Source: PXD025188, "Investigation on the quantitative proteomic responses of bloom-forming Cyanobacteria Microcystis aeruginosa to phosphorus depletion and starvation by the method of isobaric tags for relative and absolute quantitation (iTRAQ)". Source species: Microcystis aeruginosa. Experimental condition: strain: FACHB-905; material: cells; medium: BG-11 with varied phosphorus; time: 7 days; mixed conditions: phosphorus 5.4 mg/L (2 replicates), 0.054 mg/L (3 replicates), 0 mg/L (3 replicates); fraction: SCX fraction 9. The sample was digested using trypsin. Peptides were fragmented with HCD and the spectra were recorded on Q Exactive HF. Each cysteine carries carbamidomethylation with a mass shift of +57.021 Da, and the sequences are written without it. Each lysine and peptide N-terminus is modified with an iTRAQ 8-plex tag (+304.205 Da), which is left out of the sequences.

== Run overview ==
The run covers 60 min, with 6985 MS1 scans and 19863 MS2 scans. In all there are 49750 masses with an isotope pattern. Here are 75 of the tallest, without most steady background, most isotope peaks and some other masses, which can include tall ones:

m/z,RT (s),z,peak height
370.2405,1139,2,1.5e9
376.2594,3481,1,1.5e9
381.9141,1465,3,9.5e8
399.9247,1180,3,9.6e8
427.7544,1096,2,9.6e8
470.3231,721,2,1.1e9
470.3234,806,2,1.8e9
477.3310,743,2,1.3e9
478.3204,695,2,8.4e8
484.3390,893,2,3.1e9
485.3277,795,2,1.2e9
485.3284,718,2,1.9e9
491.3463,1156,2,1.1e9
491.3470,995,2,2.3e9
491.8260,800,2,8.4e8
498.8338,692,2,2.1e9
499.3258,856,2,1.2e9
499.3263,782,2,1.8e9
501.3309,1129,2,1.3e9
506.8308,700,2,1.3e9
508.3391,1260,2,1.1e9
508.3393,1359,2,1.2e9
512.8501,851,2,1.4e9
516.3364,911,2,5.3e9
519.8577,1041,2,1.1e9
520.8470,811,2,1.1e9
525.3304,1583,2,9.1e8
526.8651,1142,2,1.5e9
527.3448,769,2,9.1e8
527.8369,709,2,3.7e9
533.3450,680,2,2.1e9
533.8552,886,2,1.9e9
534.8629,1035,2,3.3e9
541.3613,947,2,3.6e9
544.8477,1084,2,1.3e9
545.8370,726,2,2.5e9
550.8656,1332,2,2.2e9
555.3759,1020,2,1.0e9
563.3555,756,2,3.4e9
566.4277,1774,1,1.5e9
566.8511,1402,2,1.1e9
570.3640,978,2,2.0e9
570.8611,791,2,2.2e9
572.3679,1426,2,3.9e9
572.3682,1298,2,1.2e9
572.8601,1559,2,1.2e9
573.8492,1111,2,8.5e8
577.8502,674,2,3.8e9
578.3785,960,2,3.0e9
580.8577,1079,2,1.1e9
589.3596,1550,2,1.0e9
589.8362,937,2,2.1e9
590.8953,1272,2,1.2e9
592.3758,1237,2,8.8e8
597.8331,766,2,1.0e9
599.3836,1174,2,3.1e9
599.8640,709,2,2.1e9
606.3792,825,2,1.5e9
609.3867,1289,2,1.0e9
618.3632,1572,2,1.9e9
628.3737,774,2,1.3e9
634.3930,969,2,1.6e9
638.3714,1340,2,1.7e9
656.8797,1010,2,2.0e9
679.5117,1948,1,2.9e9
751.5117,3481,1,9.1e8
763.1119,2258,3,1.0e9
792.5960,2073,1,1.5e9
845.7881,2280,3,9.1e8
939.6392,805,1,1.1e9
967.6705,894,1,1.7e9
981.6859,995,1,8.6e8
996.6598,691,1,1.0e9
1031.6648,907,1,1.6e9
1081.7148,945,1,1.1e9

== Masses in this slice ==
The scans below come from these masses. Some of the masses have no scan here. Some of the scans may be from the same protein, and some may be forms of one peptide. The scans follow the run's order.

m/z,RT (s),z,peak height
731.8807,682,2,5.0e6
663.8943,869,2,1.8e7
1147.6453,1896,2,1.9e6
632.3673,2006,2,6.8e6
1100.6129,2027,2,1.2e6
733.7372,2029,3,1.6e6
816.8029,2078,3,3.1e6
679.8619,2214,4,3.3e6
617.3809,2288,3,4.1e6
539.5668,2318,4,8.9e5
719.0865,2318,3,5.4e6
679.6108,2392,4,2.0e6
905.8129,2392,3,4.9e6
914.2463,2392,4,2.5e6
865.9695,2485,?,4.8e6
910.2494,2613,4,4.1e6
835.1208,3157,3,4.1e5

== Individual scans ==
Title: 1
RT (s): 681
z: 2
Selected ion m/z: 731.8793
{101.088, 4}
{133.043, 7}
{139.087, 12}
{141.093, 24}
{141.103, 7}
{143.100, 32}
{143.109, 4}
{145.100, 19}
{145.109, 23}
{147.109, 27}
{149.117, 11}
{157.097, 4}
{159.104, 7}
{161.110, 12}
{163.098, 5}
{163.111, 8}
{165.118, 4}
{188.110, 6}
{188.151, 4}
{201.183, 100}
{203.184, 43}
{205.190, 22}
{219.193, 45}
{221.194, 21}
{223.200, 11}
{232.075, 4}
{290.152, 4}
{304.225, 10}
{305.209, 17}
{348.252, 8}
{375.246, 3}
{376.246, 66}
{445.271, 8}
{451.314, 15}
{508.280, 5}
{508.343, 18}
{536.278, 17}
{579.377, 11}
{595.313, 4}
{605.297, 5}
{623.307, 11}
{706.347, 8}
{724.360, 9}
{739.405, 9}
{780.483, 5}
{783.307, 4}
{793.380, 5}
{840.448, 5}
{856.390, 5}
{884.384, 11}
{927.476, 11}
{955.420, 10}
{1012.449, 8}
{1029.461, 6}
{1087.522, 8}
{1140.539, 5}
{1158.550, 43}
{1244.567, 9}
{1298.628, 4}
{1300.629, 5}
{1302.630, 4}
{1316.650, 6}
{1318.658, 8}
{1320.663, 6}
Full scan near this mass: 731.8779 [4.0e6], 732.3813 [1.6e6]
Match: ACSTCAGK, 99%
Marked peaks:
* 133.043 = Imm-C(cam)
* 305.209 = intact tag
* 348.252 = a1
* 376.246 = b1
* 451.314 = y1
* 508.280 = a2
* 508.343 = y2
* 536.278 = b2
* 579.377 = y3
* 595.313 = a3
* 605.297 = b3-18
* 623.307 = b3
* 706.347 = b4-18
* 724.360 = b4
* 739.405 = y4
* 840.448 = y5
* 856.390 = a5
* 884.384 = b5
* 927.476 = y6
* 955.420 = b6
* 1012.449 = b7
* 1087.522 = y7

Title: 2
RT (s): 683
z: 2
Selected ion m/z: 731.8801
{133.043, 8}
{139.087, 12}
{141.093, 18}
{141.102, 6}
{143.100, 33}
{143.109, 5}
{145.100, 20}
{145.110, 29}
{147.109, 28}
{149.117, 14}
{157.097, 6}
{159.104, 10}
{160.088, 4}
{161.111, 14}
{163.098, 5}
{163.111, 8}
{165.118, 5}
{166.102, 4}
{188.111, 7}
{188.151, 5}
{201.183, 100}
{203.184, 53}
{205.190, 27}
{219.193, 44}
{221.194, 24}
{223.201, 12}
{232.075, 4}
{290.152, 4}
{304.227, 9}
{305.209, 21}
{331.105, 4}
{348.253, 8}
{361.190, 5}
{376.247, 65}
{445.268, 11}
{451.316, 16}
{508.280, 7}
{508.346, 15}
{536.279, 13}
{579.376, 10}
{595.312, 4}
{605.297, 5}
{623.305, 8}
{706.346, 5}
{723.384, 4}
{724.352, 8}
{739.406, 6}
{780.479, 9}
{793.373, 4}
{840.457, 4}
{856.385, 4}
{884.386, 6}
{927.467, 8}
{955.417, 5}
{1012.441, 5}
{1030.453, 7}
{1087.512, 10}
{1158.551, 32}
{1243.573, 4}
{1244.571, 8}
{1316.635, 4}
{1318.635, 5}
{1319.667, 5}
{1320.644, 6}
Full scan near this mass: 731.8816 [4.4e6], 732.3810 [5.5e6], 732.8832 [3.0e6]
The same precursor as scan 1 and at about the same time. Shared peaks include scan 1's b7, y1, y2, y3, y4, y5, y6 and y7.
Match: ACSTCAGK, 99%
Marked peaks:
* 133.043 = Imm-C(cam)
* 305.209 = intact tag
* 348.253 = a1
* 376.247 = b1
* 451.316 = y1
* 508.280 = a2
* 508.346 = y2
* 536.279 = b2
* 579.376 = y3
* 595.312 = a3
* 605.297 = b3-18
* 623.305 = b3
* 706.346 = b4-18
* 724.352 = b4
* 739.406 = y4
* 840.457 = y5
* 856.385 = a5
* 884.386 = b5
* 927.467 = y6
* 955.417 = b6
* 1012.441 = b7
* 1087.512 = y7

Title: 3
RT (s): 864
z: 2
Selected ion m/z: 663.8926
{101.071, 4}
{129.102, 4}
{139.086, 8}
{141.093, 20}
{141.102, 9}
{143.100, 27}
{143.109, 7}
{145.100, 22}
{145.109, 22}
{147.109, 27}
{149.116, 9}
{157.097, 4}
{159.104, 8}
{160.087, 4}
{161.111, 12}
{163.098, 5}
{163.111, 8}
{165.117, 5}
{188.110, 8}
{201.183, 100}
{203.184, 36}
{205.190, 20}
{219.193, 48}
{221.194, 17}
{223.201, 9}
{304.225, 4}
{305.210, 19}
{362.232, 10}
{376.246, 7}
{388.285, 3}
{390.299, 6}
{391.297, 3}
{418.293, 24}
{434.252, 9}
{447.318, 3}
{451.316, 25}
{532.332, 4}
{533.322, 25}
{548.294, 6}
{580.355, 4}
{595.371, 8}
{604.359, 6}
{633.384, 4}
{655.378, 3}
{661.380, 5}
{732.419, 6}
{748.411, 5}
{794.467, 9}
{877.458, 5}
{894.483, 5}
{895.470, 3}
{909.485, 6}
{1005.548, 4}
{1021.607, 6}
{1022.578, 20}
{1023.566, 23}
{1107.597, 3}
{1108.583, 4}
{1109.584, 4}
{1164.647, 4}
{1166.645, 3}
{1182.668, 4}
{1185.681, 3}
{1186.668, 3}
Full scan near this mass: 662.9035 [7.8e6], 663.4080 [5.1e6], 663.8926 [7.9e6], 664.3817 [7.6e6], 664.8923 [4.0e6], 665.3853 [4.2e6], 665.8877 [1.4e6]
Match: LN(deam)AQGSK, 98%
Marked peaks:
* 101.071 = Imm-Q
* 305.210 = intact tag
* 390.299 = a1
* 418.293 = b1
* 451.316 = y1
* 533.322 = b2
* 595.371 = y3
* 604.359 = b3
* 655.378 = p-17^2
* 732.419 = b4
* 794.467 = y5
* 909.485 = y6

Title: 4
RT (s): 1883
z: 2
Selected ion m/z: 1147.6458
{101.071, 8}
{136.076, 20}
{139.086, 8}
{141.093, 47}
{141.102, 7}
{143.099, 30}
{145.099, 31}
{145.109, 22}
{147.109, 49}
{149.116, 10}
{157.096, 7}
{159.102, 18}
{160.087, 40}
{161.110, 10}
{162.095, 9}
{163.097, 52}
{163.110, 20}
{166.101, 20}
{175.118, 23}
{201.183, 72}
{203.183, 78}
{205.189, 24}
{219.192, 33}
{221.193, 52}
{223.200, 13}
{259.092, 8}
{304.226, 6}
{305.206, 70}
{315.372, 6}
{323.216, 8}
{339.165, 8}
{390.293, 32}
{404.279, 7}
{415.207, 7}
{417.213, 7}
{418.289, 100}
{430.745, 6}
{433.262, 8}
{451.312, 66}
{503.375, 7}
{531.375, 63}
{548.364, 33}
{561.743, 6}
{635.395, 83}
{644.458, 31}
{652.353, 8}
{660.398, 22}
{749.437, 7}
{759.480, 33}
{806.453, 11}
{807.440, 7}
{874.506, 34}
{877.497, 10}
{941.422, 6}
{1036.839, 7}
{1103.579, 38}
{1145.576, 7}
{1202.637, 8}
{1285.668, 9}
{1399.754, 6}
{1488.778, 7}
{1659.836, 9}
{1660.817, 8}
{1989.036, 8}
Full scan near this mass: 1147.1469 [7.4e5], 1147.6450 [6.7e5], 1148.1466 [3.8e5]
Match: LIIDDNDVTIAGNPSK isolated at M+1, 99%
Marked peaks:
* 390.293 = a1
* 418.289 = b1
* 451.312 = y1
* 503.375 = a2
* 531.375 = b2
* 635.395 = y3
* 644.458 = b3
* 749.437 = y4
* 759.480 = b4
* 806.453 = y5
* 874.506 = b5
* 877.497 = y6
* 1103.579 = b7
* 1202.637 = b8
* 1285.668 = b9-18
* 1399.754 = b10-17

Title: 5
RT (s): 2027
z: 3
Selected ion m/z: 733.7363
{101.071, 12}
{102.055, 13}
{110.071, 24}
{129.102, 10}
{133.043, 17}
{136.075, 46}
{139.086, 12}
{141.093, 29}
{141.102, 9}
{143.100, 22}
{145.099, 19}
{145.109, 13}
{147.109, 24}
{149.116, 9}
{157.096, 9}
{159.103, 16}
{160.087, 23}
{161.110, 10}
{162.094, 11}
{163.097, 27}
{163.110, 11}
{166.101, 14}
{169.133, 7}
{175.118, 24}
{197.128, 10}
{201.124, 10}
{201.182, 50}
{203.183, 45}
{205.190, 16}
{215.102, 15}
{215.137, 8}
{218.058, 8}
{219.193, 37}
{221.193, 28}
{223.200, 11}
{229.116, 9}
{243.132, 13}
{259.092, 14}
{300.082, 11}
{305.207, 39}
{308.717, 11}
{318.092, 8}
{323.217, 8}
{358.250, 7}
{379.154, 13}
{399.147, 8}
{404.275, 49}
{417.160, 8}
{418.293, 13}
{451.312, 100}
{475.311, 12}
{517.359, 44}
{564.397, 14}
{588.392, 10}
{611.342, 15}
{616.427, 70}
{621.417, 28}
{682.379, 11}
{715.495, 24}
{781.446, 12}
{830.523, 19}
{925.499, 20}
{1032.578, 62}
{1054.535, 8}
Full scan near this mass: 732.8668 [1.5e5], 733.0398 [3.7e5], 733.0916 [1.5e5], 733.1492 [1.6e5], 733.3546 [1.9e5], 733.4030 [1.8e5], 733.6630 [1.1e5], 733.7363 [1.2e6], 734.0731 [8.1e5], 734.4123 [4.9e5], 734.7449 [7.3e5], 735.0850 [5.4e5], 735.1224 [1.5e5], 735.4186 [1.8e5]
Match: VLVVDSDLEGSCGLK, 99%
Marked peaks:
* 102.055 = Imm-E
* 133.043 = Imm-C(cam)
* 300.082 = DSD-18 internal
* 305.207 = intact tag
* 318.092 = DSD internal
* 404.275 = b1
* 417.160 = VDSD internal
* 451.312 = y1
* 517.359 = b2
* 564.397 = y2
* 616.427 = b3
* 621.417 = y3
* 715.495 = b4
* 781.446 = y4
* 830.523 = b5
* 925.499 = y6
* 1032.578 = b7
* 1054.535 = y7

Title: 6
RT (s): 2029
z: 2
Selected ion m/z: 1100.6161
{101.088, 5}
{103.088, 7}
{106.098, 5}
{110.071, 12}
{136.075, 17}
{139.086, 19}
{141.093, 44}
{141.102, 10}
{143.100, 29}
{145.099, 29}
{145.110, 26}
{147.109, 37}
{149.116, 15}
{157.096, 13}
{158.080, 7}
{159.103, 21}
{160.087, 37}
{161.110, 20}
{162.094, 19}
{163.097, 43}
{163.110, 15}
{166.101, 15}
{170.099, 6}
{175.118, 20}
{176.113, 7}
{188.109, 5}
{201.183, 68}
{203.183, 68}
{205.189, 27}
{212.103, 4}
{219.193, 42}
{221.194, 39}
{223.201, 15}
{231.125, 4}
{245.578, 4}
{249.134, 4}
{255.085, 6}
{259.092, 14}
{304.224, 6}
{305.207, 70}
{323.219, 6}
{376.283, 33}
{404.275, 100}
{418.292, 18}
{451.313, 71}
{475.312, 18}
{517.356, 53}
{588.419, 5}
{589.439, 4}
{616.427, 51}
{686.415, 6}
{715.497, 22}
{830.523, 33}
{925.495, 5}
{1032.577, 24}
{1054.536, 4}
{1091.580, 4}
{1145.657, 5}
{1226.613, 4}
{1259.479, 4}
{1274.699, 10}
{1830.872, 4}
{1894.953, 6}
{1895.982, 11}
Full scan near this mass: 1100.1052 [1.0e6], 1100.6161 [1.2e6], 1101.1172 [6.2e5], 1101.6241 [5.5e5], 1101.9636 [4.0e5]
Match: VLVVDSDLEGSCGLK isolated at M+1, 99%
Marked peaks:
* 305.207 = intact tag
* 376.283 = a1
* 404.275 = b1
* 451.313 = y1
* 517.356 = b2
* 616.427 = b3
* 715.497 = b4
* 830.523 = b5
* 925.495 = y6
* 1032.577 = b7
* 1054.536 = y7
* 1091.580 = p-17^2
* 1145.657 = b8
* 1274.699 = b9

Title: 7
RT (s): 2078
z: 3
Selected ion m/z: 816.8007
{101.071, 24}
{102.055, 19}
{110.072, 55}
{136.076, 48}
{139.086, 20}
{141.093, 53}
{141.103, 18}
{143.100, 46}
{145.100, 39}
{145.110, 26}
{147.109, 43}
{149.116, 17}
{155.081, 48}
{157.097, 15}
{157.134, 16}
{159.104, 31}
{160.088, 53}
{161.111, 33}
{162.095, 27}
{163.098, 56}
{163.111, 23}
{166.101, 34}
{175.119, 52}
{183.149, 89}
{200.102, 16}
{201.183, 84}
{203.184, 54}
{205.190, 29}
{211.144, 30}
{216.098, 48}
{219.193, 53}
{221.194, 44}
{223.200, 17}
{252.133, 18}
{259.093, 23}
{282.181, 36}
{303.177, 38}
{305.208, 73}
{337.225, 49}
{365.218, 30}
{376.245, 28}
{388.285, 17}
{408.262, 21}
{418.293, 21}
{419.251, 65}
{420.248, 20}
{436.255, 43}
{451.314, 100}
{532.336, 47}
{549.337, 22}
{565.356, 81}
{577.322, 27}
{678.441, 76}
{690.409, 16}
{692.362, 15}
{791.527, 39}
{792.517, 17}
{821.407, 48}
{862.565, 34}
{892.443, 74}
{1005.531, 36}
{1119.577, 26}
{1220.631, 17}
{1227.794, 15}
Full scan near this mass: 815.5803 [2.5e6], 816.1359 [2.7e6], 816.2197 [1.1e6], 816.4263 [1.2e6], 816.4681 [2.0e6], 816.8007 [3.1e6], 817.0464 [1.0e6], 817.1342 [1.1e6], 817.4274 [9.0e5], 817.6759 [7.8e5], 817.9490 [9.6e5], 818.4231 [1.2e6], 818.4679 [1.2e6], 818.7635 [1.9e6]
Match: NICEAINTPGPIAIINK isolated at M+2, 99%
Marked peaks:
* 102.055 = Imm-E
* 252.133 = PGP internal
* 282.181 = PIA internal
* 305.208 = intact tag
* 365.218 = PGPI internal
* 419.251 = b1
* 436.255 = PGPIA internal
* 451.314 = y1
* 532.336 = b2
* 549.337 = PGPIAI internal
* 565.356 = y2
* 678.441 = y3
* 692.362 = b3
* 791.527 = y4
* 821.407 = b4
* 862.565 = y5
* 892.443 = b5
* 1005.531 = b6
* 1119.577 = b7
* 1220.631 = b8

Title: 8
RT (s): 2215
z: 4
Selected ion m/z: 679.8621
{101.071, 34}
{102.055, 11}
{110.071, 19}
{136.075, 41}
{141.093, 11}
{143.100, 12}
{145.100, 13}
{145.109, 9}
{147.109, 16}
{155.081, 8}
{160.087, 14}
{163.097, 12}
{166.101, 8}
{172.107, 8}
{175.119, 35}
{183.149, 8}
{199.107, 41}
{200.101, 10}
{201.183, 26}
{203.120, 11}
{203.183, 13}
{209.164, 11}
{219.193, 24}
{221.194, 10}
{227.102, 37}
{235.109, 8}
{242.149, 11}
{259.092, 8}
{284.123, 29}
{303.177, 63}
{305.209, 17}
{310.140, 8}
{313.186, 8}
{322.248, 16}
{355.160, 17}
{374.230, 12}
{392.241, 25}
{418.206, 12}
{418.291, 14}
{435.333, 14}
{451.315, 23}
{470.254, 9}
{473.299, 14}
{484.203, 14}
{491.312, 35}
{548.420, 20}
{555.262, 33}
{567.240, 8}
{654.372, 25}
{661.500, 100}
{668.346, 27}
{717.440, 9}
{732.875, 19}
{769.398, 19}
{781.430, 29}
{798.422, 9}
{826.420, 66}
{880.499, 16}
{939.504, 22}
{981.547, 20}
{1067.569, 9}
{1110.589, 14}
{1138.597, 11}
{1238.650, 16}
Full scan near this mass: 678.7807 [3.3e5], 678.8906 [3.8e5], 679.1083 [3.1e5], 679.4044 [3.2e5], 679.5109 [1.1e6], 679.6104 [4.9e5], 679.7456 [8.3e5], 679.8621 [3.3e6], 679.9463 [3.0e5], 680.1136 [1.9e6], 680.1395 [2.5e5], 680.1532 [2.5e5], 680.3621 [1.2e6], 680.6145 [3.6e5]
Match: SVYN(deam)GLQALPEGAETVLIHDGAR isolated at M+1, 90%
Marked peaks:
* 101.071 = Imm-Q
* 102.055 = Imm-E
* 110.071 = Imm-H
* 136.075 = Imm-Y
* 172.107 = QA-28 internal
* 175.119 = y1
* 199.107 = PE-28 internal
* 200.101 = QA internal
* 227.102 = PE internal
* 242.149 = LQ internal
* 284.123 = PEG internal
* 303.177 = y3
* 313.186 = LQA internal
* 355.160 = PEGA internal
* 392.241 = b1
* 418.206 = y4
* 473.299 = b2-18
* 484.203 = PEGAE internal
* 491.312 = b2
* 555.262 = y5
* 654.372 = b3
* 668.346 = y6
* 732.875 = y14^2
* 769.398 = b4
* 781.430 = y7
* 798.422 = a5
* 826.420 = b5
* 880.499 = y8
* 939.504 = b6
* 981.547 = y9
* 1067.569 = b7
* 1110.589 = y10
* 1138.597 = b8
* 1238.650 = y12

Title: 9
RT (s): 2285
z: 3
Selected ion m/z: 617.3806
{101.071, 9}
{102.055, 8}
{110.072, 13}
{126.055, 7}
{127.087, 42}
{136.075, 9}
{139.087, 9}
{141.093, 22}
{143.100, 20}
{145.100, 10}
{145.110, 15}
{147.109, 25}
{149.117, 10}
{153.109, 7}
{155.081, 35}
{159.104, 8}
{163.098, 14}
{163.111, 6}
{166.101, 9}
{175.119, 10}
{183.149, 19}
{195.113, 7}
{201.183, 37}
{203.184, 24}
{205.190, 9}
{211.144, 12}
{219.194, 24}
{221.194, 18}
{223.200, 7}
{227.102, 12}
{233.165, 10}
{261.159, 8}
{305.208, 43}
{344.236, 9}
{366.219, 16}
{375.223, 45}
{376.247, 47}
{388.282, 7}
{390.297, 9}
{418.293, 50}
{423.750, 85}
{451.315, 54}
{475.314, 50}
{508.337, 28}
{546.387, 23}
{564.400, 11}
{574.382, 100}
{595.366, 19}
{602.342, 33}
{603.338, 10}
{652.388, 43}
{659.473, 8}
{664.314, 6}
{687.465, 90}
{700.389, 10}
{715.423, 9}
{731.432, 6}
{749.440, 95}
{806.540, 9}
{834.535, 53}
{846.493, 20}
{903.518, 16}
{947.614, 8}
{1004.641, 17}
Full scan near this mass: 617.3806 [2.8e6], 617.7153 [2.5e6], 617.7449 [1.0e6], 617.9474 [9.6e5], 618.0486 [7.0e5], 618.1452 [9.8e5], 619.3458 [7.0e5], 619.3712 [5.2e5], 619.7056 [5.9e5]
Match: IGVIFLGPPGSGK, 99%
Marked peaks:
* 127.087 = GP-28 internal
* 155.081 = GP internal
* 195.113 = PP internal
* 233.165 = IF-28 internal
* 261.159 = IF internal
* 305.208 = intact tag
* 366.219 = y5-18^2
* 375.223 = y5^2
* 390.297 = a1
* 418.293 = b1
* 423.750 = y6^2
* 451.315 = y1
* 475.314 = b2
* 508.337 = y2
* 546.387 = a3
* 574.382 = b3
* 595.366 = y3
* 652.388 = y4
* 659.473 = a4
* 687.465 = b4
* 731.432 = y5-18
* 749.440 = y5
* 806.540 = a5
* 834.535 = b5
* 846.493 = y6
* 903.518 = y7
* 947.614 = b6
* 1004.641 = b7

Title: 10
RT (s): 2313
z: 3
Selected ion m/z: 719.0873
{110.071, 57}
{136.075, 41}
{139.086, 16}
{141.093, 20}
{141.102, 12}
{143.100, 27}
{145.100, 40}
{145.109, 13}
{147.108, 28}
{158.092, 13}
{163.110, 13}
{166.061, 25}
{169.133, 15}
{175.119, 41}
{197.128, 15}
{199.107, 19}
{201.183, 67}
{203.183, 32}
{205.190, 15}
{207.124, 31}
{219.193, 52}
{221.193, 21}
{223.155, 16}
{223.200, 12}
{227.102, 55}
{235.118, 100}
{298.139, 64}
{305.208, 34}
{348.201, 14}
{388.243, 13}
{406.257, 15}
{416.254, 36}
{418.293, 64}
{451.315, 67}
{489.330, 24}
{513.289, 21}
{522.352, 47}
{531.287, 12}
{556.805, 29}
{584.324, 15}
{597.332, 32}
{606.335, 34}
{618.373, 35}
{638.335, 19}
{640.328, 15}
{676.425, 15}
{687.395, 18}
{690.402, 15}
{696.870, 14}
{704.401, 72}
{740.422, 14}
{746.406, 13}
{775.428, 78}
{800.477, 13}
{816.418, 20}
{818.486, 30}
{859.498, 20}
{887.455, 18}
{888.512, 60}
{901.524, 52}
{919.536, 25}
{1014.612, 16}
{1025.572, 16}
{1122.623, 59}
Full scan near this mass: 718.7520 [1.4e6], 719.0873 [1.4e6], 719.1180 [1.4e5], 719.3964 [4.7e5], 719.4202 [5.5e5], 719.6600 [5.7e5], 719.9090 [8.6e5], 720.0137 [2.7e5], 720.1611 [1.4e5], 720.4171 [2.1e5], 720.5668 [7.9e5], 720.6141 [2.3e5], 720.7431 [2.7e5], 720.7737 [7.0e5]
Match: LAESLTIPHISTGEILR isolated at M+1, 99%
Marked peaks:
* 110.071 = Imm-H
* 158.092 = y1-17
* 175.119 = y1
* 348.201 = IPH internal
* 418.293 = b1
* 489.330 = b2
* 513.289 = y9^2
* 618.373 = b3
* 687.395 = b4-18
* 775.428 = y7
* 800.477 = b5-18
* 818.486 = b5
* 888.512 = y8
* 901.524 = b6-18
* 919.536 = b6
* 1014.612 = b7-18
* 1025.572 = y9
* 1122.623 = y10

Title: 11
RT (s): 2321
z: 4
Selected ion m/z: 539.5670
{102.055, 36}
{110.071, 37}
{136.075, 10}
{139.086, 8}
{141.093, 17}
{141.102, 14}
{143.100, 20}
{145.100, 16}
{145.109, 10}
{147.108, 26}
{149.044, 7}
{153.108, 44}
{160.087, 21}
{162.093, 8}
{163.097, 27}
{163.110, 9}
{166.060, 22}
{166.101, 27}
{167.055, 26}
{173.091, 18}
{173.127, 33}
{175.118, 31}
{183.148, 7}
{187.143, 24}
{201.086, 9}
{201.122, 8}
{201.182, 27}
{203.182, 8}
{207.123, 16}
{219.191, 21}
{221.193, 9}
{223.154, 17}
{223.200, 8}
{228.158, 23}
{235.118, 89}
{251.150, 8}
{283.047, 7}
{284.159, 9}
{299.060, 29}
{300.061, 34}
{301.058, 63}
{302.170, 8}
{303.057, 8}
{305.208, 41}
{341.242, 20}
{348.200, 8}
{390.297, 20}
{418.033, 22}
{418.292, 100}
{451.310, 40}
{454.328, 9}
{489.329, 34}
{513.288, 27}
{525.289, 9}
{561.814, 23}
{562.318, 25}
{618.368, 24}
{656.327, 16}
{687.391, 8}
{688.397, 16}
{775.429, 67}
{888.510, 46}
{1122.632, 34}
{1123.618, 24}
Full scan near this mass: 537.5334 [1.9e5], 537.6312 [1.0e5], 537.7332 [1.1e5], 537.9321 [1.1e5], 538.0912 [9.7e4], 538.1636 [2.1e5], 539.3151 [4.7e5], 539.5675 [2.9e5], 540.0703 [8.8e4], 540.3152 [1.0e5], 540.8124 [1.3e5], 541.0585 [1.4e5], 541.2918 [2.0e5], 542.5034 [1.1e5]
Match: LAESLTIPHISTGEILR isolated at M+1, 99%
Marked peaks:
* 102.055 = Imm-E
* 110.071 = Imm-H
* 175.118 = y1
* 284.159 = SLT-18 internal
* 302.170 = SLT internal
* 348.200 = IPH internal
* 390.297 = a1
* 418.292 = b1
* 489.329 = b2
* 513.288 = y9^2
* 561.814 = y10^2
* 562.318 = y10^2 M+1
* 618.368 = b3
* 687.391 = b4-18
* 688.397 = y6
* 775.429 = y7
* 888.510 = y8
* 1122.632 = y10

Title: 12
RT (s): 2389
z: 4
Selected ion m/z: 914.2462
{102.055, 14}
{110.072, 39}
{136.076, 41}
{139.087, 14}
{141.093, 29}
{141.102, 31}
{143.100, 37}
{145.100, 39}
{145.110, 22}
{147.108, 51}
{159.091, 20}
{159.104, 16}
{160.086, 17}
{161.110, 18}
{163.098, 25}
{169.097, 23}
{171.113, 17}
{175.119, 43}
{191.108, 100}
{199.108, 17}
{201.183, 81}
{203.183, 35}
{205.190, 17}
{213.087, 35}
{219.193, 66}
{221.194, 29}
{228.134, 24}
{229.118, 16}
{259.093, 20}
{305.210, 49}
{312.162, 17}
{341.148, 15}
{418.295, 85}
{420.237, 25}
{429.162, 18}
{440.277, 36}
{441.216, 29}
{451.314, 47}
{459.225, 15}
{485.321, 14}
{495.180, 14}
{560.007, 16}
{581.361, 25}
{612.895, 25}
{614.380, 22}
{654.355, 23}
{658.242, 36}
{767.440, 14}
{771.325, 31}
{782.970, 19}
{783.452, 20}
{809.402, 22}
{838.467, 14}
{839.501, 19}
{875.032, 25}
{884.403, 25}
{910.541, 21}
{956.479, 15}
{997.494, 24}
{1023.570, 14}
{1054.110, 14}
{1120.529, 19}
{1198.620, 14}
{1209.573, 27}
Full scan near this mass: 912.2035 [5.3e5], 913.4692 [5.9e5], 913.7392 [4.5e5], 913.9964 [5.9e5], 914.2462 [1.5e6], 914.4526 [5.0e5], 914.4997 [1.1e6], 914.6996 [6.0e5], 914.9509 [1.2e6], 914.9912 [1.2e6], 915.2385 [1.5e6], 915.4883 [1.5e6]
Match: LYGSAGVASSSICPKISYRQYSLLMHR isolated at M+1, 25% or YWLAAGGINPDTDIN(deam)LIAVPAAQTVANM(ox)K isolated at M+1, 20%
Marked peaks, taking the likeliest candidate:
* 110.072 = Imm-H
* 136.076 = Imm-Y
* 175.119 = y1
* 418.295 = b1
* 581.361 = b2
* 1023.570 = b8

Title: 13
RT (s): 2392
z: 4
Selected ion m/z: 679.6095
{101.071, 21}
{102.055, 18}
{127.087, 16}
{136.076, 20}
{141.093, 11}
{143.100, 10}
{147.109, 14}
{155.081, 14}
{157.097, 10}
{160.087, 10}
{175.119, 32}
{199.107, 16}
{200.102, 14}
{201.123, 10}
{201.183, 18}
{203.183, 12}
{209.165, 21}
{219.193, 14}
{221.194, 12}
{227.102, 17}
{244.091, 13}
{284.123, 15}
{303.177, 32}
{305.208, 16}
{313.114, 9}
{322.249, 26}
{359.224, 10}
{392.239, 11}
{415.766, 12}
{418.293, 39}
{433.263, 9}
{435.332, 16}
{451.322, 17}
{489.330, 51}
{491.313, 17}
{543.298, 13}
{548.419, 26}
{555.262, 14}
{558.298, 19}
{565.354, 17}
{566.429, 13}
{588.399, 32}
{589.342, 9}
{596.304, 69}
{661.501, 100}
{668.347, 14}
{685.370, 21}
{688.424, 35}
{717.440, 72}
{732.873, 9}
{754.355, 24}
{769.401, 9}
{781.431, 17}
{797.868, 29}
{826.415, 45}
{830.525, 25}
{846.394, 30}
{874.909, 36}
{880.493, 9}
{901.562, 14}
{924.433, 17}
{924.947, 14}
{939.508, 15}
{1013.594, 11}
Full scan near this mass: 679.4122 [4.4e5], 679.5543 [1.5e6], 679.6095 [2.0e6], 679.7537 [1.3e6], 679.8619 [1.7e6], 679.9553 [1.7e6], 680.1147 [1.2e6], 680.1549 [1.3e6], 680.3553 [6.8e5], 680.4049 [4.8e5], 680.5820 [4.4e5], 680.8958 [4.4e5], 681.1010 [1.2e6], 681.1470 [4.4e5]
Match: SVYN(deam)GLQALPEGAETVLIHDGAR, 98%
Marked peaks:
* 101.071 = Imm-Q
* 102.055 = Imm-E
* 136.076 = Imm-Y
* 175.119 = y1
* 303.177 = y3
* 491.313 = b2
* 555.262 = y5
* 668.347 = y6
* 732.873 = y14^2
* 769.401 = b4
* 781.431 = y7
* 826.415 = b5
* 880.493 = y8
* 939.508 = b6

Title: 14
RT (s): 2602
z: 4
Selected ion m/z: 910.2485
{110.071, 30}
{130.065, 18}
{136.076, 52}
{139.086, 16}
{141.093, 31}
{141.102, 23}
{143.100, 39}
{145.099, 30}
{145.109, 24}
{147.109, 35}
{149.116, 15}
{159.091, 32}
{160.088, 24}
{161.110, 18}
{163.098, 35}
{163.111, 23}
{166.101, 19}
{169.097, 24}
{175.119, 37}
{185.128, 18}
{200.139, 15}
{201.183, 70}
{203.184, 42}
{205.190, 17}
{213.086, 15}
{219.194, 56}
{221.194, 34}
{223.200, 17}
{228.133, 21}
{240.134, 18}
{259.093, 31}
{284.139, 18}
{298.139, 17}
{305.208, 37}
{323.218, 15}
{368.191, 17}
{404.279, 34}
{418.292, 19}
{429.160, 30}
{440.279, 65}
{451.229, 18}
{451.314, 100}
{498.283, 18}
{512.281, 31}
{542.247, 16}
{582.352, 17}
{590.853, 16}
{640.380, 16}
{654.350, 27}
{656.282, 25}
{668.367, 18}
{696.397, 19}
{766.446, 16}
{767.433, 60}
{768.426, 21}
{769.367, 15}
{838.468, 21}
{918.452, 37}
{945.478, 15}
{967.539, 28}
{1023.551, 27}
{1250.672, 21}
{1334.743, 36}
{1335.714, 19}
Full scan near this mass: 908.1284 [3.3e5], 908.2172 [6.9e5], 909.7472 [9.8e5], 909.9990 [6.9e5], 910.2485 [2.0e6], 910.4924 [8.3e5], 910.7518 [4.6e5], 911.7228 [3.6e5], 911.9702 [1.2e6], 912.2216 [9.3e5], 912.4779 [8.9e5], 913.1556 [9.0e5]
Match: YWLAAGGINPDTDIN(deam)LIAVPAAQTVANMK isolated at M+1, 45% or YWLAAGGINPDTDINLIAVPAAQ(deam)TVANMK isolated at M+1, 40%
Marked peaks, taking the likeliest candidate:
* 136.076 = Imm-Y
* 159.091 = Imm-W
* 228.133 = GGI internal
* 240.134 = PAA internal
* 305.208 = intact tag
* 368.191 = PAAQ internal
* 429.160 = PDTD internal
* 440.279 = a1
* 451.314 = y1
* 582.352 = y2
* 654.350 = b2
* 696.397 = y3
* 767.433 = b3
* 838.468 = b4
* 967.539 = y6
* 1023.551 = b7
* 1250.672 = b9

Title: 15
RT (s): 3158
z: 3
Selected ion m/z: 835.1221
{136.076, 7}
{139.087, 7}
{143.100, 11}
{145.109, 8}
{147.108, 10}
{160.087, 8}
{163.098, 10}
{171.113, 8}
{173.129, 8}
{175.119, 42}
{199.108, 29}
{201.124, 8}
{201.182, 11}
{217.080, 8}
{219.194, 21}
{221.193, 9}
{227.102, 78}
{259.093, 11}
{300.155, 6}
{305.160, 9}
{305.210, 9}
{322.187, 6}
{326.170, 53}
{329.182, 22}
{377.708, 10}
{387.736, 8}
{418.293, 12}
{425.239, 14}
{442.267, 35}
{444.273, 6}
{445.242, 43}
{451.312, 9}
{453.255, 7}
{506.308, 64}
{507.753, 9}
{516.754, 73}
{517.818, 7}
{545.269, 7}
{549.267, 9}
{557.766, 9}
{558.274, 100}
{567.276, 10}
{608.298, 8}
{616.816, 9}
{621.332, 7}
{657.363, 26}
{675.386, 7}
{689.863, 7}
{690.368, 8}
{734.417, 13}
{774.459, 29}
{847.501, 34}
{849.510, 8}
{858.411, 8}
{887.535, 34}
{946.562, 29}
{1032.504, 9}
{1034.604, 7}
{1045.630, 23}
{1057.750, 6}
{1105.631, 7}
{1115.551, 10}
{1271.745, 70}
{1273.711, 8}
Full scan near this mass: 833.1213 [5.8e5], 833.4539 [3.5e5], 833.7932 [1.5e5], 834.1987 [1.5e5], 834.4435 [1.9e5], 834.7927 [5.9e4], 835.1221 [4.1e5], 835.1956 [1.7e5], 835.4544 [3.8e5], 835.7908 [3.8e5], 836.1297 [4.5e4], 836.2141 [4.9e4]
Match: HTGGPYDTVPEVVILDALFR, 99%
Marked peaks:
* 136.076 = Imm-Y
* 173.129 = TV-28 internal
* 175.119 = y1
* 199.108 = PE-28 internal
* 201.124 = TV internal
* 217.080 = DT internal
* 227.102 = PE internal
* 300.155 = LDA internal
* 305.160 = y2-17
* 305.210 = intact tag
* 322.187 = y2
* 326.170 = VPE internal
* 329.182 = b4^2
* 377.708 = b5^2
* 425.239 = VPEV internal
* 442.267 = b1
* 506.308 = y4
* 507.753 = b7-18^2
* 516.754 = b7^2
* 558.274 = b8-18^2
* 567.276 = b8^2
* 616.816 = b9^2
* 621.332 = y5
* 657.363 = b4
* 734.417 = y6
* 847.501 = y7
* 946.562 = y8
* 1032.504 = b7
* 1045.630 = y9
* 1115.551 = b8-18
* 1271.745 = y11

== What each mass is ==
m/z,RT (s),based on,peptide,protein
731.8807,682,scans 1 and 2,ACSTCAGK,petF1
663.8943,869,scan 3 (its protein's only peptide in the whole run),LN(deam)AQGSK,rpsS (rests on one peptide)
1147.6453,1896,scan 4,LIIDDNDVTIAGNPSK isolated at M+1,Transketolase (B0JKF0)
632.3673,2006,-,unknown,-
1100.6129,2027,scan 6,VLVVDSDLEGSCGLK isolated at M+1,Transketolase (B0JKF0)
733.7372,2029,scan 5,VLVVDSDLEGSCGLK,Transketolase (B0JKF0)
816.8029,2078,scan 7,NICEAINTPGPIAIINK isolated at M+2,Transketolase (B0JKF0)
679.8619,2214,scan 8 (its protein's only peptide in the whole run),SVYN(deam)GLQALPEGAETVLIHDGAR isolated at M+1,ispD (rests on one peptide)
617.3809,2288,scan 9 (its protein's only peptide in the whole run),IGVIFLGPPGSGK,adk (rests on one peptide)
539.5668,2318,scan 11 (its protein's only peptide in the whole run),LAESLTIPHISTGEILR isolated at M+1,adk (rests on one peptide)
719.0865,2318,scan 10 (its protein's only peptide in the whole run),LAESLTIPHISTGEILR isolated at M+1,adk (rests on one peptide)
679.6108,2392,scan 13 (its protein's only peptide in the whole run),SVYN(deam)GLQALPEGAETVLIHDGAR,ispD (rests on one peptide)
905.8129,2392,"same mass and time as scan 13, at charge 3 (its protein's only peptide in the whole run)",SVYN(deam)GLQALPEGAETVLIHDGAR,ispD (rests on one peptide)
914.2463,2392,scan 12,LYGSAGVASSSICPKISYRQYSLLMHR isolated at M+1 (only a guess),-
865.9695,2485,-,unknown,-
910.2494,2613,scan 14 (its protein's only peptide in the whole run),YWLAAGGINPDTDIN(deam)LIAVPAAQTVANMK isolated at M+1 (uncertain),Bicarbonate transport system substrate-binding protein (B0JXJ4) (rests on one peptide)
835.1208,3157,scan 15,HTGGPYDTVPEVVILDALFR,Transketolase (B0JKF0)

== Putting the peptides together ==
- Scans 4, 5, 6, 7 and 15: 4 peptides of Transketolase (MAE_61820, B0JKF0). These scans cover residues 57-76, 190-205, 237-253 and 340-354 of its 633 residues.
- Scans 9, 10 and 11: 2 peptides of Adenylate kinase (adk, B0JHY4). These scans cover residues 5-17 and 24-40 of its 188 residues.